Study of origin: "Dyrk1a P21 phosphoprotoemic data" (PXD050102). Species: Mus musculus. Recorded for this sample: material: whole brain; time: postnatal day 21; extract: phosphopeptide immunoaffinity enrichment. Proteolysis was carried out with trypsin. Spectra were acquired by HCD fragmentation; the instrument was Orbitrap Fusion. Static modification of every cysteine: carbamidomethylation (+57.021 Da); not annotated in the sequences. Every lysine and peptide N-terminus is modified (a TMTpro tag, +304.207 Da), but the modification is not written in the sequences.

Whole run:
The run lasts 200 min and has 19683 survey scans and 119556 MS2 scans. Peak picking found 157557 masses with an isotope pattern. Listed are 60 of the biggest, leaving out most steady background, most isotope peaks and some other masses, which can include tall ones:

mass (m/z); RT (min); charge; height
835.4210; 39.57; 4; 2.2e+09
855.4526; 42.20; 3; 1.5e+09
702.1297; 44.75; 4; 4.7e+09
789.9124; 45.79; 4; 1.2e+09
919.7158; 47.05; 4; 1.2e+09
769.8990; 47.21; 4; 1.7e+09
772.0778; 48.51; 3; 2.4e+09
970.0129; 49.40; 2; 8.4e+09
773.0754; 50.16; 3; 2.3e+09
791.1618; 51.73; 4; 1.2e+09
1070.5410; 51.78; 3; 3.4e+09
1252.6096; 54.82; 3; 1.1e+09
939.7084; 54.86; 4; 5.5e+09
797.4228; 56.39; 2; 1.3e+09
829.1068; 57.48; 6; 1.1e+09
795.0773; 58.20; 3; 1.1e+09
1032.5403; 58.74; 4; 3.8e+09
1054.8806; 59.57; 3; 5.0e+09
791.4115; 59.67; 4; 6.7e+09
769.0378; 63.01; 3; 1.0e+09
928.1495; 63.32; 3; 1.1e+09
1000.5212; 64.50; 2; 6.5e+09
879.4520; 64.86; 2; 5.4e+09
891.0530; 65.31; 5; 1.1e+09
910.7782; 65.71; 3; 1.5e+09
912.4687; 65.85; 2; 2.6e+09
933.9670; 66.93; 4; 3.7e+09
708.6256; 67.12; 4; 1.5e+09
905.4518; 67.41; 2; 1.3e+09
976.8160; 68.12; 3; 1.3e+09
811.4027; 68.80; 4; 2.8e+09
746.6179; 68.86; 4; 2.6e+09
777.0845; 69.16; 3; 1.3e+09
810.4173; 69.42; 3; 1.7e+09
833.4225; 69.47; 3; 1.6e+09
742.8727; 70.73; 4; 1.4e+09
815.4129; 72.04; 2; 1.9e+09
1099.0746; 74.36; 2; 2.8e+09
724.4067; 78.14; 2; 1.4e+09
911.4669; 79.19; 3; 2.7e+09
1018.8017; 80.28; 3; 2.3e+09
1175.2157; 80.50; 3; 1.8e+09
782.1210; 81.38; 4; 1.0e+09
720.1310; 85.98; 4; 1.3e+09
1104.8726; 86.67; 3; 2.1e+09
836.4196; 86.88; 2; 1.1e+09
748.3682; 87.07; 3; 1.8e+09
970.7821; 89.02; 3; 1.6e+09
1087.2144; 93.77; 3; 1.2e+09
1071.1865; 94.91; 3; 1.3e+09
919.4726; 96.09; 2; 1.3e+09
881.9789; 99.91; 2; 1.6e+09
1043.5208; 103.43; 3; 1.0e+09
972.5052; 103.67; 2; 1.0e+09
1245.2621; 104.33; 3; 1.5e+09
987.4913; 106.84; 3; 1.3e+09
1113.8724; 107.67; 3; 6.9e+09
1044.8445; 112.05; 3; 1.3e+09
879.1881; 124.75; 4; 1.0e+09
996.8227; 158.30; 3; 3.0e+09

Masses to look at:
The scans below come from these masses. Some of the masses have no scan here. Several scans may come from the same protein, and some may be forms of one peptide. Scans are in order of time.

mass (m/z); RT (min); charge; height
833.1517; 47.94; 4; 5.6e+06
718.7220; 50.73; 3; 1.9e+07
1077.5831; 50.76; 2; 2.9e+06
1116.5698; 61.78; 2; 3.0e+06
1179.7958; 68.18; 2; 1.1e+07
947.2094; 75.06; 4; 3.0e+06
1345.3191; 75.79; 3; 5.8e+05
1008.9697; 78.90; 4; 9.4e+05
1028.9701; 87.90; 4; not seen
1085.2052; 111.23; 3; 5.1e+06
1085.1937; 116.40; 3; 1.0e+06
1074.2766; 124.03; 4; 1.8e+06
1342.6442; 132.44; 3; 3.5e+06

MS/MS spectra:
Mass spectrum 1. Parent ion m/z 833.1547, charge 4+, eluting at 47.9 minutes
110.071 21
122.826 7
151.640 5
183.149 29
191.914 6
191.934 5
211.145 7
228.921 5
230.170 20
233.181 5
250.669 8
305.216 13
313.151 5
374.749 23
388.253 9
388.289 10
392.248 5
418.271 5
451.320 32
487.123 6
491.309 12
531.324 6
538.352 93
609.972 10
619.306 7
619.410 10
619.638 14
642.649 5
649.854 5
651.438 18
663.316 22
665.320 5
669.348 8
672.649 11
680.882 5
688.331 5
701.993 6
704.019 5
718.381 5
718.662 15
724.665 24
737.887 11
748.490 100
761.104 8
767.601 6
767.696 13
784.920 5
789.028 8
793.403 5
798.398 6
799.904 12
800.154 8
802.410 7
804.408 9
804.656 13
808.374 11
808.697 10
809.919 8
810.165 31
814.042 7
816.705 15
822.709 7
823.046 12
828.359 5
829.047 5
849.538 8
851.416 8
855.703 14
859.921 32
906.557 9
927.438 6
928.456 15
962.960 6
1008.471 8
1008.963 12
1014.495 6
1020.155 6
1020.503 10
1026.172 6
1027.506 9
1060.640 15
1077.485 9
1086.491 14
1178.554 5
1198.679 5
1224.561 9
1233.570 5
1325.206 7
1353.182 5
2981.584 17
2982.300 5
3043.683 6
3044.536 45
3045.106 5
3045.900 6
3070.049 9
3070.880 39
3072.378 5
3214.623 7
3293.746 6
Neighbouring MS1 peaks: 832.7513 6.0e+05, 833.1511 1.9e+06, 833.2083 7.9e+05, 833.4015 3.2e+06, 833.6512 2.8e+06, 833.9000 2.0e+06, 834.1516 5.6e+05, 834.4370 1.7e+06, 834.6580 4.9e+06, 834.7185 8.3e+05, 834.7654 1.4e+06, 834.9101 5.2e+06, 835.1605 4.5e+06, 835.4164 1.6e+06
Interpretation: SYNEEKDEDHCSS[+79.9663]PGGTPISK
Match confidence: moderate, 80%
Competing matches: SYNEEKDEDHCS[+79.9663]SPGGTPISK (very low, 15%)
Matched peaks (best match):
y4: 748.490
y2: 538.352
b9++: 859.921
y1: 451.320
y4++: 374.749
H immonium: 110.071
y3: 651.438
y8: 1060.640
b10++: 928.456
b10+++ isotope: 619.638
b13-H3PO4++: 1086.491
whole tag: 305.216
b7++: 737.887
b11+++: 672.649
y6: 906.557
b9-NH3++: 851.416
y5: 849.538
b3: 669.348
b11++: 1008.471
b10+++: 619.306
b8++: 802.410
b4: 798.398
b5: 927.438
PGGT internal: 313.151
b1: 392.248
b8-H2O++: 793.403

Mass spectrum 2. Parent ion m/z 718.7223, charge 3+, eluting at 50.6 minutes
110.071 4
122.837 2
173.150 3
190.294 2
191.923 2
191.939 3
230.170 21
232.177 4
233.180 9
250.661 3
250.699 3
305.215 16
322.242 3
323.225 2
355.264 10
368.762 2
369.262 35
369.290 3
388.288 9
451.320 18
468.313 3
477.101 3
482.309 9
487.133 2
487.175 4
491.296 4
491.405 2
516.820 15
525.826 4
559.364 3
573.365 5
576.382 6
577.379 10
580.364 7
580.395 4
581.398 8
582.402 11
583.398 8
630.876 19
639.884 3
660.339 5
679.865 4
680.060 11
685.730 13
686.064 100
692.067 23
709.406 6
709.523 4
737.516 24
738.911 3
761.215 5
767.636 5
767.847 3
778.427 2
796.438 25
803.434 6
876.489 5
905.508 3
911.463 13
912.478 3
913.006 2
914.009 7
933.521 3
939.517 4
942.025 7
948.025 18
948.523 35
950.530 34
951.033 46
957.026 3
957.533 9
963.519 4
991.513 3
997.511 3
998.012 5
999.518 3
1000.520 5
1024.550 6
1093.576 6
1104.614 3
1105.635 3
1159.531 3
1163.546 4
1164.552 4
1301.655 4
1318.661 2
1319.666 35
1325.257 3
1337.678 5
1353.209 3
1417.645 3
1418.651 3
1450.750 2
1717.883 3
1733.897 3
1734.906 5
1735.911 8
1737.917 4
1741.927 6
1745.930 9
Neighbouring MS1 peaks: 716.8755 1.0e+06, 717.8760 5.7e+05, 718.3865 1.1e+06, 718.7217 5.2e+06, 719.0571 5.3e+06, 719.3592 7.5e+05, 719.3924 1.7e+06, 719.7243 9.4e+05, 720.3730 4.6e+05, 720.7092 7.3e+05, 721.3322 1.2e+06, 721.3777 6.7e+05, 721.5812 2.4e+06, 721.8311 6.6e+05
Interpretation: KPES[+79.9663]IDSEEK
Match confidence: very high, 99%
Matched peaks:
prec-H3PO4+++: 686.064
b1++: 369.262
y9-H3PO4: 1319.666
y4: 796.438
b1: 737.516
b6-H3PO4++: 630.876
y1: 451.320
whole tag: 305.215
b4-H3PO4++: 516.820
y5: 911.463
b3++: 482.309
y2: 580.364
b9-H3PO4++: 803.434
y7-H3PO4: 1093.576
y6: 1024.550
y3: 709.406
b5-H3PO4++: 573.365
y9-H3PO4++: 660.339
b6++: 679.865
a1: 709.523
y9 isotope: 1418.651
b8-H3PO4++: 738.911
y9: 1417.645
y4-H2O: 778.427

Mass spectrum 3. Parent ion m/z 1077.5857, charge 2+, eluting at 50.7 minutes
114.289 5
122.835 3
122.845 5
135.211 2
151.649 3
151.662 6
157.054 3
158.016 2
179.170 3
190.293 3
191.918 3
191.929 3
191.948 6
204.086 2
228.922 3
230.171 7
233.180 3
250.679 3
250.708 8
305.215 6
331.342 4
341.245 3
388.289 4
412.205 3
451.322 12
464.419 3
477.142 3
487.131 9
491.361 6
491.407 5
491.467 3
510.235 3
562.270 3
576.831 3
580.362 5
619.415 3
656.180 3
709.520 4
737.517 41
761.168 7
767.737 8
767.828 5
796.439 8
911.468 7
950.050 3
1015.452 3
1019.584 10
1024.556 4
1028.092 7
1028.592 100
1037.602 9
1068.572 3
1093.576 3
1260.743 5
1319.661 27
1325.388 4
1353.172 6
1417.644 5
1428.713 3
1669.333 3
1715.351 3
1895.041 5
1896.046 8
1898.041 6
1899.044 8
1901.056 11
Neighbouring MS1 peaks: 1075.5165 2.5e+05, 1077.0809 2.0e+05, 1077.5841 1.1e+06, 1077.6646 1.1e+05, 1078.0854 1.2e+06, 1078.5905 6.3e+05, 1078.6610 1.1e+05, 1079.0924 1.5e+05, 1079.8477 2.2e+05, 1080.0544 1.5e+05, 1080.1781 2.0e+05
Same neutral mass as scan 2, in a different charge state and at about the same time. Recurring here: that scan's b1, y1, y2, y4, y5, y6 and y9.
Interpretation: KPES[+79.9663]IDSEEK
Match confidence: very high, 99%
Matched peaks:
prec-H3PO4++: 1028.592
b1: 737.517
y9-H3PO4: 1319.661
y1: 451.322
y4: 796.439
y5: 911.468
whole tag: 305.215
y2: 580.362
y9: 1417.644
b6-H3PO4: 1260.743
a1: 709.520
y6: 1024.556
y7-H3PO4: 1093.576
prec-H2O++: 1068.572

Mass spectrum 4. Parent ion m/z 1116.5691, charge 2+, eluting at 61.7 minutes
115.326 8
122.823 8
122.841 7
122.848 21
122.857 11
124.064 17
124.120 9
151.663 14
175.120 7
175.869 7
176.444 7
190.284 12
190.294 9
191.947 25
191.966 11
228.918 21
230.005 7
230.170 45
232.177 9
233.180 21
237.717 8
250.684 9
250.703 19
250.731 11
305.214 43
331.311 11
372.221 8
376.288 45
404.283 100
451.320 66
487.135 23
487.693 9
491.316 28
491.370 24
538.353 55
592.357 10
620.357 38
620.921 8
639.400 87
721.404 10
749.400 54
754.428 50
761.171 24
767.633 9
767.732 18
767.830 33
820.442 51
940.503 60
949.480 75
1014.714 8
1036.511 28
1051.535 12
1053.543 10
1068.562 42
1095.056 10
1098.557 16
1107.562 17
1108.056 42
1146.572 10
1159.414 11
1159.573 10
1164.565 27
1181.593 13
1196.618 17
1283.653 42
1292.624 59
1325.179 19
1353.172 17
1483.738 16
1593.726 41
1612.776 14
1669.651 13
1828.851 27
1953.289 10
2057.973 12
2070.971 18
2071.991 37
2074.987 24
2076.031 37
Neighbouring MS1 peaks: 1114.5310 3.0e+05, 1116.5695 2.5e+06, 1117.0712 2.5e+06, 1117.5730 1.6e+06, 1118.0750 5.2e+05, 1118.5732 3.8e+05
Interpretation: VSEEAESQQWDTSK
Match confidence: very high, 99%
Matched peaks:
b1: 404.283
y3: 639.400
b6: 949.480
y1: 451.320
y5: 940.503
b9: 1292.624
y2: 538.353
b4: 749.400
b5: 820.442
y4: 754.428
a1: 376.288
whole tag: 305.214
prec-NH3++: 1108.056
y6: 1068.562
y8: 1283.653
b11: 1593.726
b3: 620.357
b2: 491.316
b7: 1036.511
y13: 1828.851
b8: 1164.565
y7: 1196.618
prec-H2O++: 1107.562
y10: 1483.738
y11: 1612.776
y6-NH3: 1051.535
a3: 592.357
b8-H2O: 1146.572
a4: 721.404

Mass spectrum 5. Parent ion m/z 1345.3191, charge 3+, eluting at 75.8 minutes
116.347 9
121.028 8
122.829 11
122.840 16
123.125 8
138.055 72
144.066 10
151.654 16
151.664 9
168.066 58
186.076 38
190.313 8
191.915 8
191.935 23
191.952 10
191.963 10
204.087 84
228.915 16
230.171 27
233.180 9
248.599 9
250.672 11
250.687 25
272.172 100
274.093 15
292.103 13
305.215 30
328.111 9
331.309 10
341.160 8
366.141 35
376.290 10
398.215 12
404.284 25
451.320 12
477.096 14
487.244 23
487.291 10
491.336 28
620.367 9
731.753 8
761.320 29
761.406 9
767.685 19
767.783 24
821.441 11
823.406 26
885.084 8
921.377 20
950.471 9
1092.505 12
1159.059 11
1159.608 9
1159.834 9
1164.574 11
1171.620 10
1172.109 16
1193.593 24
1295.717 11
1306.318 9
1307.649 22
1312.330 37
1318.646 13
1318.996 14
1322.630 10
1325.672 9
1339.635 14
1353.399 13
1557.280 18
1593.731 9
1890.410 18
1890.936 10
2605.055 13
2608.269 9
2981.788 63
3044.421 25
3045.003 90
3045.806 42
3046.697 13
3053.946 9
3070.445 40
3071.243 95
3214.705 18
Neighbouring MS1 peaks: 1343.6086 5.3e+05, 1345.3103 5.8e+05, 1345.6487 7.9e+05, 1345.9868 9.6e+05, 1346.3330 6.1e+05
Interpretation: VSEEAESQQWDTSKGDQVSQNGLPAEQGS[+79.9663]PR via the M+1 peak
Match confidence: low, 60%
Competing matches: VSEEAESQQWDTSKGDQ[+0.9840]VSQNGLPAEQGS[+79.9663]PR (very low, 15%); VSEEAESQQWDTSKGDQVSQN[+0.9840]GLPAEQGS[+79.9663]PR (very low, 10%)
Matched peaks (best match):
y2: 272.172
prec-H3PO4+++: 1312.330
whole tag: 305.215
y8-H3PO4: 823.406
b1: 404.284
b16++: 1193.593
y8: 921.377
y4-H3PO4: 398.215
b8: 1164.574
y13-H3PO4: 1322.630
a1: 376.290
y20-H3PO4++: 1171.620
b3: 620.367
y4++: 248.599
b11: 1593.731

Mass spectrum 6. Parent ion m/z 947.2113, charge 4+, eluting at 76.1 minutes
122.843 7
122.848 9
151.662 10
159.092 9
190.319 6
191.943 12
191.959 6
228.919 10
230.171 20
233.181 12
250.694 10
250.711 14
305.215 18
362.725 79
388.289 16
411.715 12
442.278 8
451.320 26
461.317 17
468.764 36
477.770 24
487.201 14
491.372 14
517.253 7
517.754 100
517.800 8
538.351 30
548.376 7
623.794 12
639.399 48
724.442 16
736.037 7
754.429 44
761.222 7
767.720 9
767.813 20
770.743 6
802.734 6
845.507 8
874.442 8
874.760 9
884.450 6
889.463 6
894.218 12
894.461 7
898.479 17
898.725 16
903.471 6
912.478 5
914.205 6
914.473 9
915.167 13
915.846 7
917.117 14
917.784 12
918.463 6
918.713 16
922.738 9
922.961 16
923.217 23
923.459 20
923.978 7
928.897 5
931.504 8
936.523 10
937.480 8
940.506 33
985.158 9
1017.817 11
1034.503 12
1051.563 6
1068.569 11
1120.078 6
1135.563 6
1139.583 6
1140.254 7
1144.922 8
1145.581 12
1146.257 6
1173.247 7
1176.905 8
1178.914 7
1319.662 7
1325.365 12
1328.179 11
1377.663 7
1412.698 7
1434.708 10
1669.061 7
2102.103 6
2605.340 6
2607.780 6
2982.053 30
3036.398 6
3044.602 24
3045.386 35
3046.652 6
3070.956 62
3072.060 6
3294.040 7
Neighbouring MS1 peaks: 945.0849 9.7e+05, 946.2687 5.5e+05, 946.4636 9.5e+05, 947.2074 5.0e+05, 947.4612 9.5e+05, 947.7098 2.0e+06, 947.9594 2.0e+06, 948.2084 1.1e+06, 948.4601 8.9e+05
Compared with scan 4, this peptide measures about 1553.69 Da heavier. Recurring here: scan 4's y1, y2, y3, y4, y5 and y6.
Interpretation: RPPS[+79.9663]PDPNTKVS[+79.9663]EEAESQQWDTSK
Match confidence: low, 50%
Competing matches: RPPS[+79.9663]PDPNT[+79.9663]KVSEEAESQQWDTSK (very low, 35%)
Matched peaks (best match):
b6++: 517.754
b4-H3PO4++: 362.725
y3: 639.399
y4: 754.429
b6-H3PO4++: 468.764
y5: 940.506
y2: 538.351
y1: 451.320
whole tag: 305.215
b1: 461.317
b4-H3PO4: 724.442
b6: 1034.503
b4++: 411.715
y6: 1068.569
b6-H3PO4: 936.523
W immonium: 159.092
y9: 1412.698

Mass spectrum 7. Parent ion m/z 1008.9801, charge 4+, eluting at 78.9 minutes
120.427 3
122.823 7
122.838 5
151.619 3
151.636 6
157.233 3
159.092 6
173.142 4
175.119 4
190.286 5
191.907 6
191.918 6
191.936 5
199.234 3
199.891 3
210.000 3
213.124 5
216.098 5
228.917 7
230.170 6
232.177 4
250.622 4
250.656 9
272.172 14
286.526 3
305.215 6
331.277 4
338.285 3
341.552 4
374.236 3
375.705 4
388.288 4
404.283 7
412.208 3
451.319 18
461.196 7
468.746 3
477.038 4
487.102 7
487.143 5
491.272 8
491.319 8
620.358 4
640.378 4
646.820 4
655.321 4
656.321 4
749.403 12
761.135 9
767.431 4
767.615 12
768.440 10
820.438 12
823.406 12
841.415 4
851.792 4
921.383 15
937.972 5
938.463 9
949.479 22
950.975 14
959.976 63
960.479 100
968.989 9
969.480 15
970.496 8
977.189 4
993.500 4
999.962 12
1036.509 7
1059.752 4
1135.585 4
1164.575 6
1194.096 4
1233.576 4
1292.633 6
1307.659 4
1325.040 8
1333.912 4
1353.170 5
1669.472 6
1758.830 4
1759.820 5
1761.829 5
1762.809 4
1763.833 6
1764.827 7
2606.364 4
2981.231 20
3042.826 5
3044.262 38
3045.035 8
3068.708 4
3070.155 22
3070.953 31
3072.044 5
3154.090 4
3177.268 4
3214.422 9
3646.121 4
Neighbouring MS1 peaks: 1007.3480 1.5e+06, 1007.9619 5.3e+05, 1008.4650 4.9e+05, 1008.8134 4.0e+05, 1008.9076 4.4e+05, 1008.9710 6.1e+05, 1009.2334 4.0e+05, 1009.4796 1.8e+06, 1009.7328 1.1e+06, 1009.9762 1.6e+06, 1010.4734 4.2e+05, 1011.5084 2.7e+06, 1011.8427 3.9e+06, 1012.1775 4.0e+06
Compared with scan 4, this peptide measures about 1800.77 Da heavier. Shared peaks include that scan's b2, b3, b4, b5, b6, b7, b8 and b9.
Interpretation: VSEEAESQQWDTSKGDQVSQNGLPAEQGS[+79.9663]PR
Match confidence: very high, 99%
Matched peaks:
b6: 949.479
y8: 921.383
y2: 272.172
y8-H3PO4: 823.406
b4: 749.403
b5: 820.438
b2: 491.319
b7: 1036.509
b1: 404.283
y8++: 461.196
W immonium: 159.092
b9: 1292.633
b8: 1164.575
whole tag: 305.215
b3: 620.358
y1: 175.119
y6-H3PO4: 655.321
y9-H3PO4++: 468.746
y8-H3PO4++: 412.208

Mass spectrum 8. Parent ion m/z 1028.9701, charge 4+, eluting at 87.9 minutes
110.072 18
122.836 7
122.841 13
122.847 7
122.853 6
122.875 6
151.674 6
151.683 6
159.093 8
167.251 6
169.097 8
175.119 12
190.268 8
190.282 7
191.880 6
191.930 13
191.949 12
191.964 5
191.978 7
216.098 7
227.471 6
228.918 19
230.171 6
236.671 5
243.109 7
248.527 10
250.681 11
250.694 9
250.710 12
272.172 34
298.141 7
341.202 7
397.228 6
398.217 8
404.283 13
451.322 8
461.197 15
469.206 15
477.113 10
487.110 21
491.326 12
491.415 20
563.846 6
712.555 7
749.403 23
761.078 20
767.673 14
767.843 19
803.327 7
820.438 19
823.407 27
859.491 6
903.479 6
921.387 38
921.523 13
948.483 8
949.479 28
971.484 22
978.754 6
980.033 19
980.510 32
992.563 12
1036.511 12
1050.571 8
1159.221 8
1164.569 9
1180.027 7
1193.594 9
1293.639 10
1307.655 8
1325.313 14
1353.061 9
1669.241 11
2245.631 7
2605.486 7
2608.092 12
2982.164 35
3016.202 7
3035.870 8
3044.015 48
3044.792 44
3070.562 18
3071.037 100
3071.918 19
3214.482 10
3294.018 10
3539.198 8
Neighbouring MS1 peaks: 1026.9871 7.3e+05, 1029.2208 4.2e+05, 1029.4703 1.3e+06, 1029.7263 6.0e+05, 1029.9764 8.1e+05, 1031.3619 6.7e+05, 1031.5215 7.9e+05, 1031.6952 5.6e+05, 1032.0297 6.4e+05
Against scan 7, this peptide measures about 79.96 Da heavier. Recurring here: scan 7's b5, b6, b7, b8, y1, y2, y8 and y8++.
Interpretation: VSEEAESQQWDTSKGDQVS[+79.9663]QNGLPAEQGS[+79.9663]PR
Match confidence: moderate, 75%
Competing matches: VSEEAESQQWDTS[+79.9663]KGDQVSQNGLPAEQGS[+79.9663]PR (very low, 10%); VSEEAESQQWDT[+79.9663]SKGDQVSQNGLPAEQGS[+79.9663]PR (very low, 5%)
Matched peaks (best match):
y8: 921.387
y2: 272.172
b6: 949.479
y8-H3PO4: 823.407
b4: 749.403
b5: 820.438
y8++: 461.197
b1: 404.283
b7: 1036.511
y1: 175.119
b16++: 1193.594
b8: 1164.569
W immonium: 159.093
y4-H3PO4: 398.217
PAE internal: 298.141

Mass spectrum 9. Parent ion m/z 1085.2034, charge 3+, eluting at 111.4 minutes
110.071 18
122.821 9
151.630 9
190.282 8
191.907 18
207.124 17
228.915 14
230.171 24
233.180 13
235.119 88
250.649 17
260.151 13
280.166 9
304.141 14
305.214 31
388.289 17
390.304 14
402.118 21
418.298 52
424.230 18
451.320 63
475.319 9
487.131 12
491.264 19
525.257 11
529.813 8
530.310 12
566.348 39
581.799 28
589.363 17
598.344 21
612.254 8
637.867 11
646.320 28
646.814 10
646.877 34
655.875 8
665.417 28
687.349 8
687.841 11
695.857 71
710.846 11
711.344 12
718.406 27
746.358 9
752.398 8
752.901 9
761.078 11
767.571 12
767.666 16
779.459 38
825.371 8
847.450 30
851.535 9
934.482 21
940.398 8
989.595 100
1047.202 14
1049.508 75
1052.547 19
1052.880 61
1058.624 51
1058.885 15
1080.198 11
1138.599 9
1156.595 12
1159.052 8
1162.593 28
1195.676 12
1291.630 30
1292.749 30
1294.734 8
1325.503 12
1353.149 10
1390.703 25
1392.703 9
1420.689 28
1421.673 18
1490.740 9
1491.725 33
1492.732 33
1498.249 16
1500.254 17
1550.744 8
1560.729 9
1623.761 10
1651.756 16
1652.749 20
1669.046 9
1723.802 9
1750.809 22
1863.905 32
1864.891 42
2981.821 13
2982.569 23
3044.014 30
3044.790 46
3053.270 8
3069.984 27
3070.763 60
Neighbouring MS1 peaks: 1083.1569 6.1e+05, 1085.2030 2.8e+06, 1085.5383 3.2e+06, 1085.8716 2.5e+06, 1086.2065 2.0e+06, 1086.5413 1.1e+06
Interpretation: IGNEESDLEEACVLPHS[+79.9663]PINVDK
Match confidence: very high, 99%
Matched peaks:
y6: 989.595
PH internal: 235.119
b7: 1049.508
y9++: 695.857
y1: 451.320
prec-H3PO4+++ isotope: 1052.880
b1: 418.298
y7-H3PO4: 1058.624
y2: 566.348
y4: 779.459
b11 isotope: 1492.732
b11: 1491.725
b14: 1863.905
whole tag: 305.214
b9: 1291.630
b5: 847.450
b10: 1420.689
b8: 1162.593
y3: 665.417
b4: 718.406
y9: 1390.703
b13: 1750.809
PHS[+79.9663] internal: 402.118
y8-H3PO4++: 598.344
b6: 934.482
b12 isotope: 1652.749
prec-H3PO4+++: 1052.547
H immonium: 110.071
b3: 589.363
PH-CO internal: 207.124
b12: 1651.756
a1: 390.304
y7: 1156.595
y8-H3PO4: 1195.676
a12: 1623.761
b22-H3PO4++: 1353.149
y10++ isotope: 752.901
b2: 475.319
y10++: 752.398
y9-NH3++: 687.349
PHS[+79.9663]PI internal: 612.254
y7-H3PO4++: 529.813

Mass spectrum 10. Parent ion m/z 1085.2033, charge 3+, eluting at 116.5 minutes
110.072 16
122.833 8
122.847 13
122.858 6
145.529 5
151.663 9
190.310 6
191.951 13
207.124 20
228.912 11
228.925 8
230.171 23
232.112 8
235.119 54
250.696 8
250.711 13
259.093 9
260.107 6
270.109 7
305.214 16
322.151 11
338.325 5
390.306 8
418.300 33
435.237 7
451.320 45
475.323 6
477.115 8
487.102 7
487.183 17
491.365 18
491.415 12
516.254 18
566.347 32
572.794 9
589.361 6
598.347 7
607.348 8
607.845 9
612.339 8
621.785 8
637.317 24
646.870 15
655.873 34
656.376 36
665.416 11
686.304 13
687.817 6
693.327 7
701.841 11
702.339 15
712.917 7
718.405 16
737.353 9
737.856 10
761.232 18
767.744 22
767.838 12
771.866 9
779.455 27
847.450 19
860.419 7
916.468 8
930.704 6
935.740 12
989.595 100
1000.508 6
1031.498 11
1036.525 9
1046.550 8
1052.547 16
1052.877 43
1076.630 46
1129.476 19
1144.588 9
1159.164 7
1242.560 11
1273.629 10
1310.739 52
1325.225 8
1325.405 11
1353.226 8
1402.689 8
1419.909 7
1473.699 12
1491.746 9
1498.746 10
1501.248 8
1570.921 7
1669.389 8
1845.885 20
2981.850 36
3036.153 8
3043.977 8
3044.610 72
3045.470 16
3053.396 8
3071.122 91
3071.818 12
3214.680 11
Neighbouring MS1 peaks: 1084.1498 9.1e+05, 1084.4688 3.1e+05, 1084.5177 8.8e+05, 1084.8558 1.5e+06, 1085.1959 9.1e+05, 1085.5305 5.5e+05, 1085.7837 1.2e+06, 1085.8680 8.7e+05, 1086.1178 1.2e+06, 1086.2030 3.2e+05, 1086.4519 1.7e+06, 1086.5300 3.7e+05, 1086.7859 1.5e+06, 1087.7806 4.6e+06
The same precursor as scan 9, but 5 min later. A modification may sit on another residue here, which would move the fragments between the two sites. Recurring here: scan 9's b3, b4, b5, y1, y2, y3, y4 and y6.
Interpretation: IGNEES[+79.9663]DLEEACVLPHSPINVDK
Match confidence: very high, 99%
Matched peaks:
y6: 989.595
y9: 1310.739
y7: 1076.630
y1: 451.320
prec-H3PO4+++ isotope: 1052.877
y9++ isotope: 656.376
y9++: 655.873
b1: 418.300
y2: 566.347
y4: 779.455
b14-H3PO4: 1845.885
b5: 847.450
b7: 1129.476
b4: 718.405
whole tag: 305.214
prec-H3PO4+++: 1052.547
H immonium: 110.072
y9-H2O++: 646.870
b11-H3PO4: 1473.699
b7-H3PO4: 1031.498
PHS internal: 322.151
b8: 1242.560
y3: 665.416
b9-H3PO4: 1273.629
b8-H3PO4: 1144.588
y8++ isotope: 607.845
a1: 390.306
y8++: 607.348
b6-H3PO4: 916.468
y8-H2O++: 598.347
LPHS internal: 435.237
b3: 589.361
b2: 475.323

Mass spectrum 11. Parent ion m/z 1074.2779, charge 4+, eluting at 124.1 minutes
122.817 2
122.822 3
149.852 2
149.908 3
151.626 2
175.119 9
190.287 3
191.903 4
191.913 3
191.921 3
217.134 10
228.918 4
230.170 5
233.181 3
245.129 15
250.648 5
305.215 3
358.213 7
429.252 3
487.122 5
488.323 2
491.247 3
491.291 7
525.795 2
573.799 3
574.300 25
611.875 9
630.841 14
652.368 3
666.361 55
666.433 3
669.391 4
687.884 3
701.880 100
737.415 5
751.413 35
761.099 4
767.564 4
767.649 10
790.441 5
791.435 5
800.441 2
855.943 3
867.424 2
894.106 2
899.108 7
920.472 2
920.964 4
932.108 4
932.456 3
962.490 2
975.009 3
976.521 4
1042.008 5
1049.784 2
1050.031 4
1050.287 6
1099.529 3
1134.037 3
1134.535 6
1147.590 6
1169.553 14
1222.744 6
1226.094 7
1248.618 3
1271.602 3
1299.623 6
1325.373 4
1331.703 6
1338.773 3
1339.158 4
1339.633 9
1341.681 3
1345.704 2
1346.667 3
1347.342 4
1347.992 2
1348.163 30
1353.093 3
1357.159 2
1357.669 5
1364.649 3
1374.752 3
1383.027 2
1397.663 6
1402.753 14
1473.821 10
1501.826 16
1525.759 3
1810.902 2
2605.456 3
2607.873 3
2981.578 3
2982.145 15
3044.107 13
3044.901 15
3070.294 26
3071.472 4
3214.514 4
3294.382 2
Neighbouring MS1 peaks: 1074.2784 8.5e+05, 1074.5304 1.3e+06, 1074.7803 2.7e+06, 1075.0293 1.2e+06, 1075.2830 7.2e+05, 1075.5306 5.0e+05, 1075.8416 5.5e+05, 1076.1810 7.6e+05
Interpretation: IRAEEEDLAAVPFLAS[+79.9663]DNEEEEDDKGSTGSLIR
Match confidence: very high, 99%
Matched peaks:
b10++: 701.880
b9++: 666.361
b11++: 751.413
y22-H3PO4++: 1348.163
b7++: 574.300
b11: 1501.826
PF internal: 245.129
b8++: 630.841
y19-H3PO4++: 1169.553
b10: 1402.753
PF-CO internal: 217.134
a11: 1473.821
y21-H2O++: 1339.633
y9++: 611.875
y1: 175.119
y7-H2O++: 358.213
y20-H3PO4++: 1226.094
y9: 1222.744
b7: 1147.590
y18-H3PO4++ isotope: 1134.535
prec-H3PO4++++ 2nd isotope: 1050.287
b9: 1331.703
y21-H3PO4++: 1299.623
y16++: 1042.008
y12++: 791.435
y8: 790.441
y10++: 669.391
prec-H3PO4++++ isotope: 1050.031
y13++: 855.943
a10: 1374.752
y18-H3PO4++: 1134.037
y17++: 1099.529
PFLA internal: 429.252
whole tag: 305.215
y14++: 920.472
y4: 488.323
prec-H3PO4++++: 1049.784

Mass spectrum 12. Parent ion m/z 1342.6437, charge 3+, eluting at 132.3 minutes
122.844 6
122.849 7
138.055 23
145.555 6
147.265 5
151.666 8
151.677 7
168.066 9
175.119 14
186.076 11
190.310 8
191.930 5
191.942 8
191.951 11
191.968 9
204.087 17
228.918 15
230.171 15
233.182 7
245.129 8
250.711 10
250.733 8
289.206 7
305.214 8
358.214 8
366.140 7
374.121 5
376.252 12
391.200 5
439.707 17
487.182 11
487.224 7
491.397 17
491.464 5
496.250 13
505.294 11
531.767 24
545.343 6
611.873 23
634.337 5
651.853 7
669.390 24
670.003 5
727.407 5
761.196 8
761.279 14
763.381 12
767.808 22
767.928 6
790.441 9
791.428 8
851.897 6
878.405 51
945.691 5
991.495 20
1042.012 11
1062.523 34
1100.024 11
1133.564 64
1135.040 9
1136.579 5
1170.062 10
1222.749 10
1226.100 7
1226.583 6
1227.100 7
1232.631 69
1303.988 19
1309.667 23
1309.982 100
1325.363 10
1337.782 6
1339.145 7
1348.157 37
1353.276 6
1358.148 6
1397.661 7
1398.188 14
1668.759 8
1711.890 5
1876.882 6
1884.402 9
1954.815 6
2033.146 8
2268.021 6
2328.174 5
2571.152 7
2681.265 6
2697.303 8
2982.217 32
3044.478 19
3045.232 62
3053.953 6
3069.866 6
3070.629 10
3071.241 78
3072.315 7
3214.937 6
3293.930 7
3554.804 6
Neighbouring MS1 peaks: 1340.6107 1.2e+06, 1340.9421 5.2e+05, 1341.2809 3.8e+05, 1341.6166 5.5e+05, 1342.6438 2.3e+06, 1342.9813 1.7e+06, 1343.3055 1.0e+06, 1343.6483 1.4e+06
Interpretation: AEEEDLAAVPFLAS[+79.9663]DNEEEEDDKGSTGSLIR via the M+1 peak
Match confidence: high, 95%
Matched peaks:
b9: 1232.631
b8: 1133.564
b5: 878.405
y22-H3PO4++: 1348.157
b7: 1062.523
y10++: 669.390
prec-H3PO4+++: 1309.667
y9++: 611.873
b6: 991.495
y1: 175.119
b1: 376.252
b4: 763.381
b2: 505.294
y16++: 1042.012
y9: 1222.749
y8: 790.441
y12++: 791.428
whole tag: 305.214
y7-H2O++: 358.214
y20-H3PO4++: 1226.100
y10: 1337.782
y5: 545.343
b3: 634.337
EED internal: 374.121

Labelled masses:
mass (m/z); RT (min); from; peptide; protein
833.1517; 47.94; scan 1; SYNEEKDEDHCSS[+79.9663]PGGTPISK (site uncertain); Herc2
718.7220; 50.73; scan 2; KPES[+79.9663]IDSEEK; Herc2
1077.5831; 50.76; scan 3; KPES[+79.9663]IDSEEK; Herc2
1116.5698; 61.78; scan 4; VSEEAESQQWDTSK; Sptbn1
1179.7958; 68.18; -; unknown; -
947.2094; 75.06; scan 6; RPPS[+79.9663]PDPNTKVS[+79.9663]EEAESQQWDTSK (site uncertain); Sptbn1
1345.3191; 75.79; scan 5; VSEEAESQQWDTSKGDQVSQNGLPAEQGS[+79.9663]PR via the M+1 peak (uncertain); Sptbn1
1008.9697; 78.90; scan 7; VSEEAESQQWDTSKGDQVSQNGLPAEQGS[+79.9663]PR; Sptbn1
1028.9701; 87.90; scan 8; VSEEAESQQWDTSKGDQVS[+79.9663]QNGLPAEQGS[+79.9663]PR (site uncertain); Sptbn1
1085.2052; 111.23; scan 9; IGNEESDLEEACVLPHS[+79.9663]PINVDK; Herc2
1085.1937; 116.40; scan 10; IGNEES[+79.9663]DLEEACVLPHSPINVDK; Herc2
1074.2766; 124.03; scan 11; IRAEEEDLAAVPFLAS[+79.9663]DNEEEEDDKGSTGSLIR; Herc2
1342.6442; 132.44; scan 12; AEEEDLAAVPFLAS[+79.9663]DNEEEEDDKGSTGSLIR via the M+1 peak; Herc2

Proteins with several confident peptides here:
- Scans 1, 2, 3, 9, 10, 11 and 12: 5 peptides of E3 ubiquitin-protein ligase HERC2 (Herc2, Q4U2R1). These scans cover residues 1355-1375, 1563-1595 and 2914-2946 of its 4836 residues.
- Scans 4, 5, 6, 7 and 8: 3 peptides of Spectrin beta chain, non-erythrocytic 1 (Sptbn1, Q62261). These scans cover residues 2099-2139 of its 2363 residues.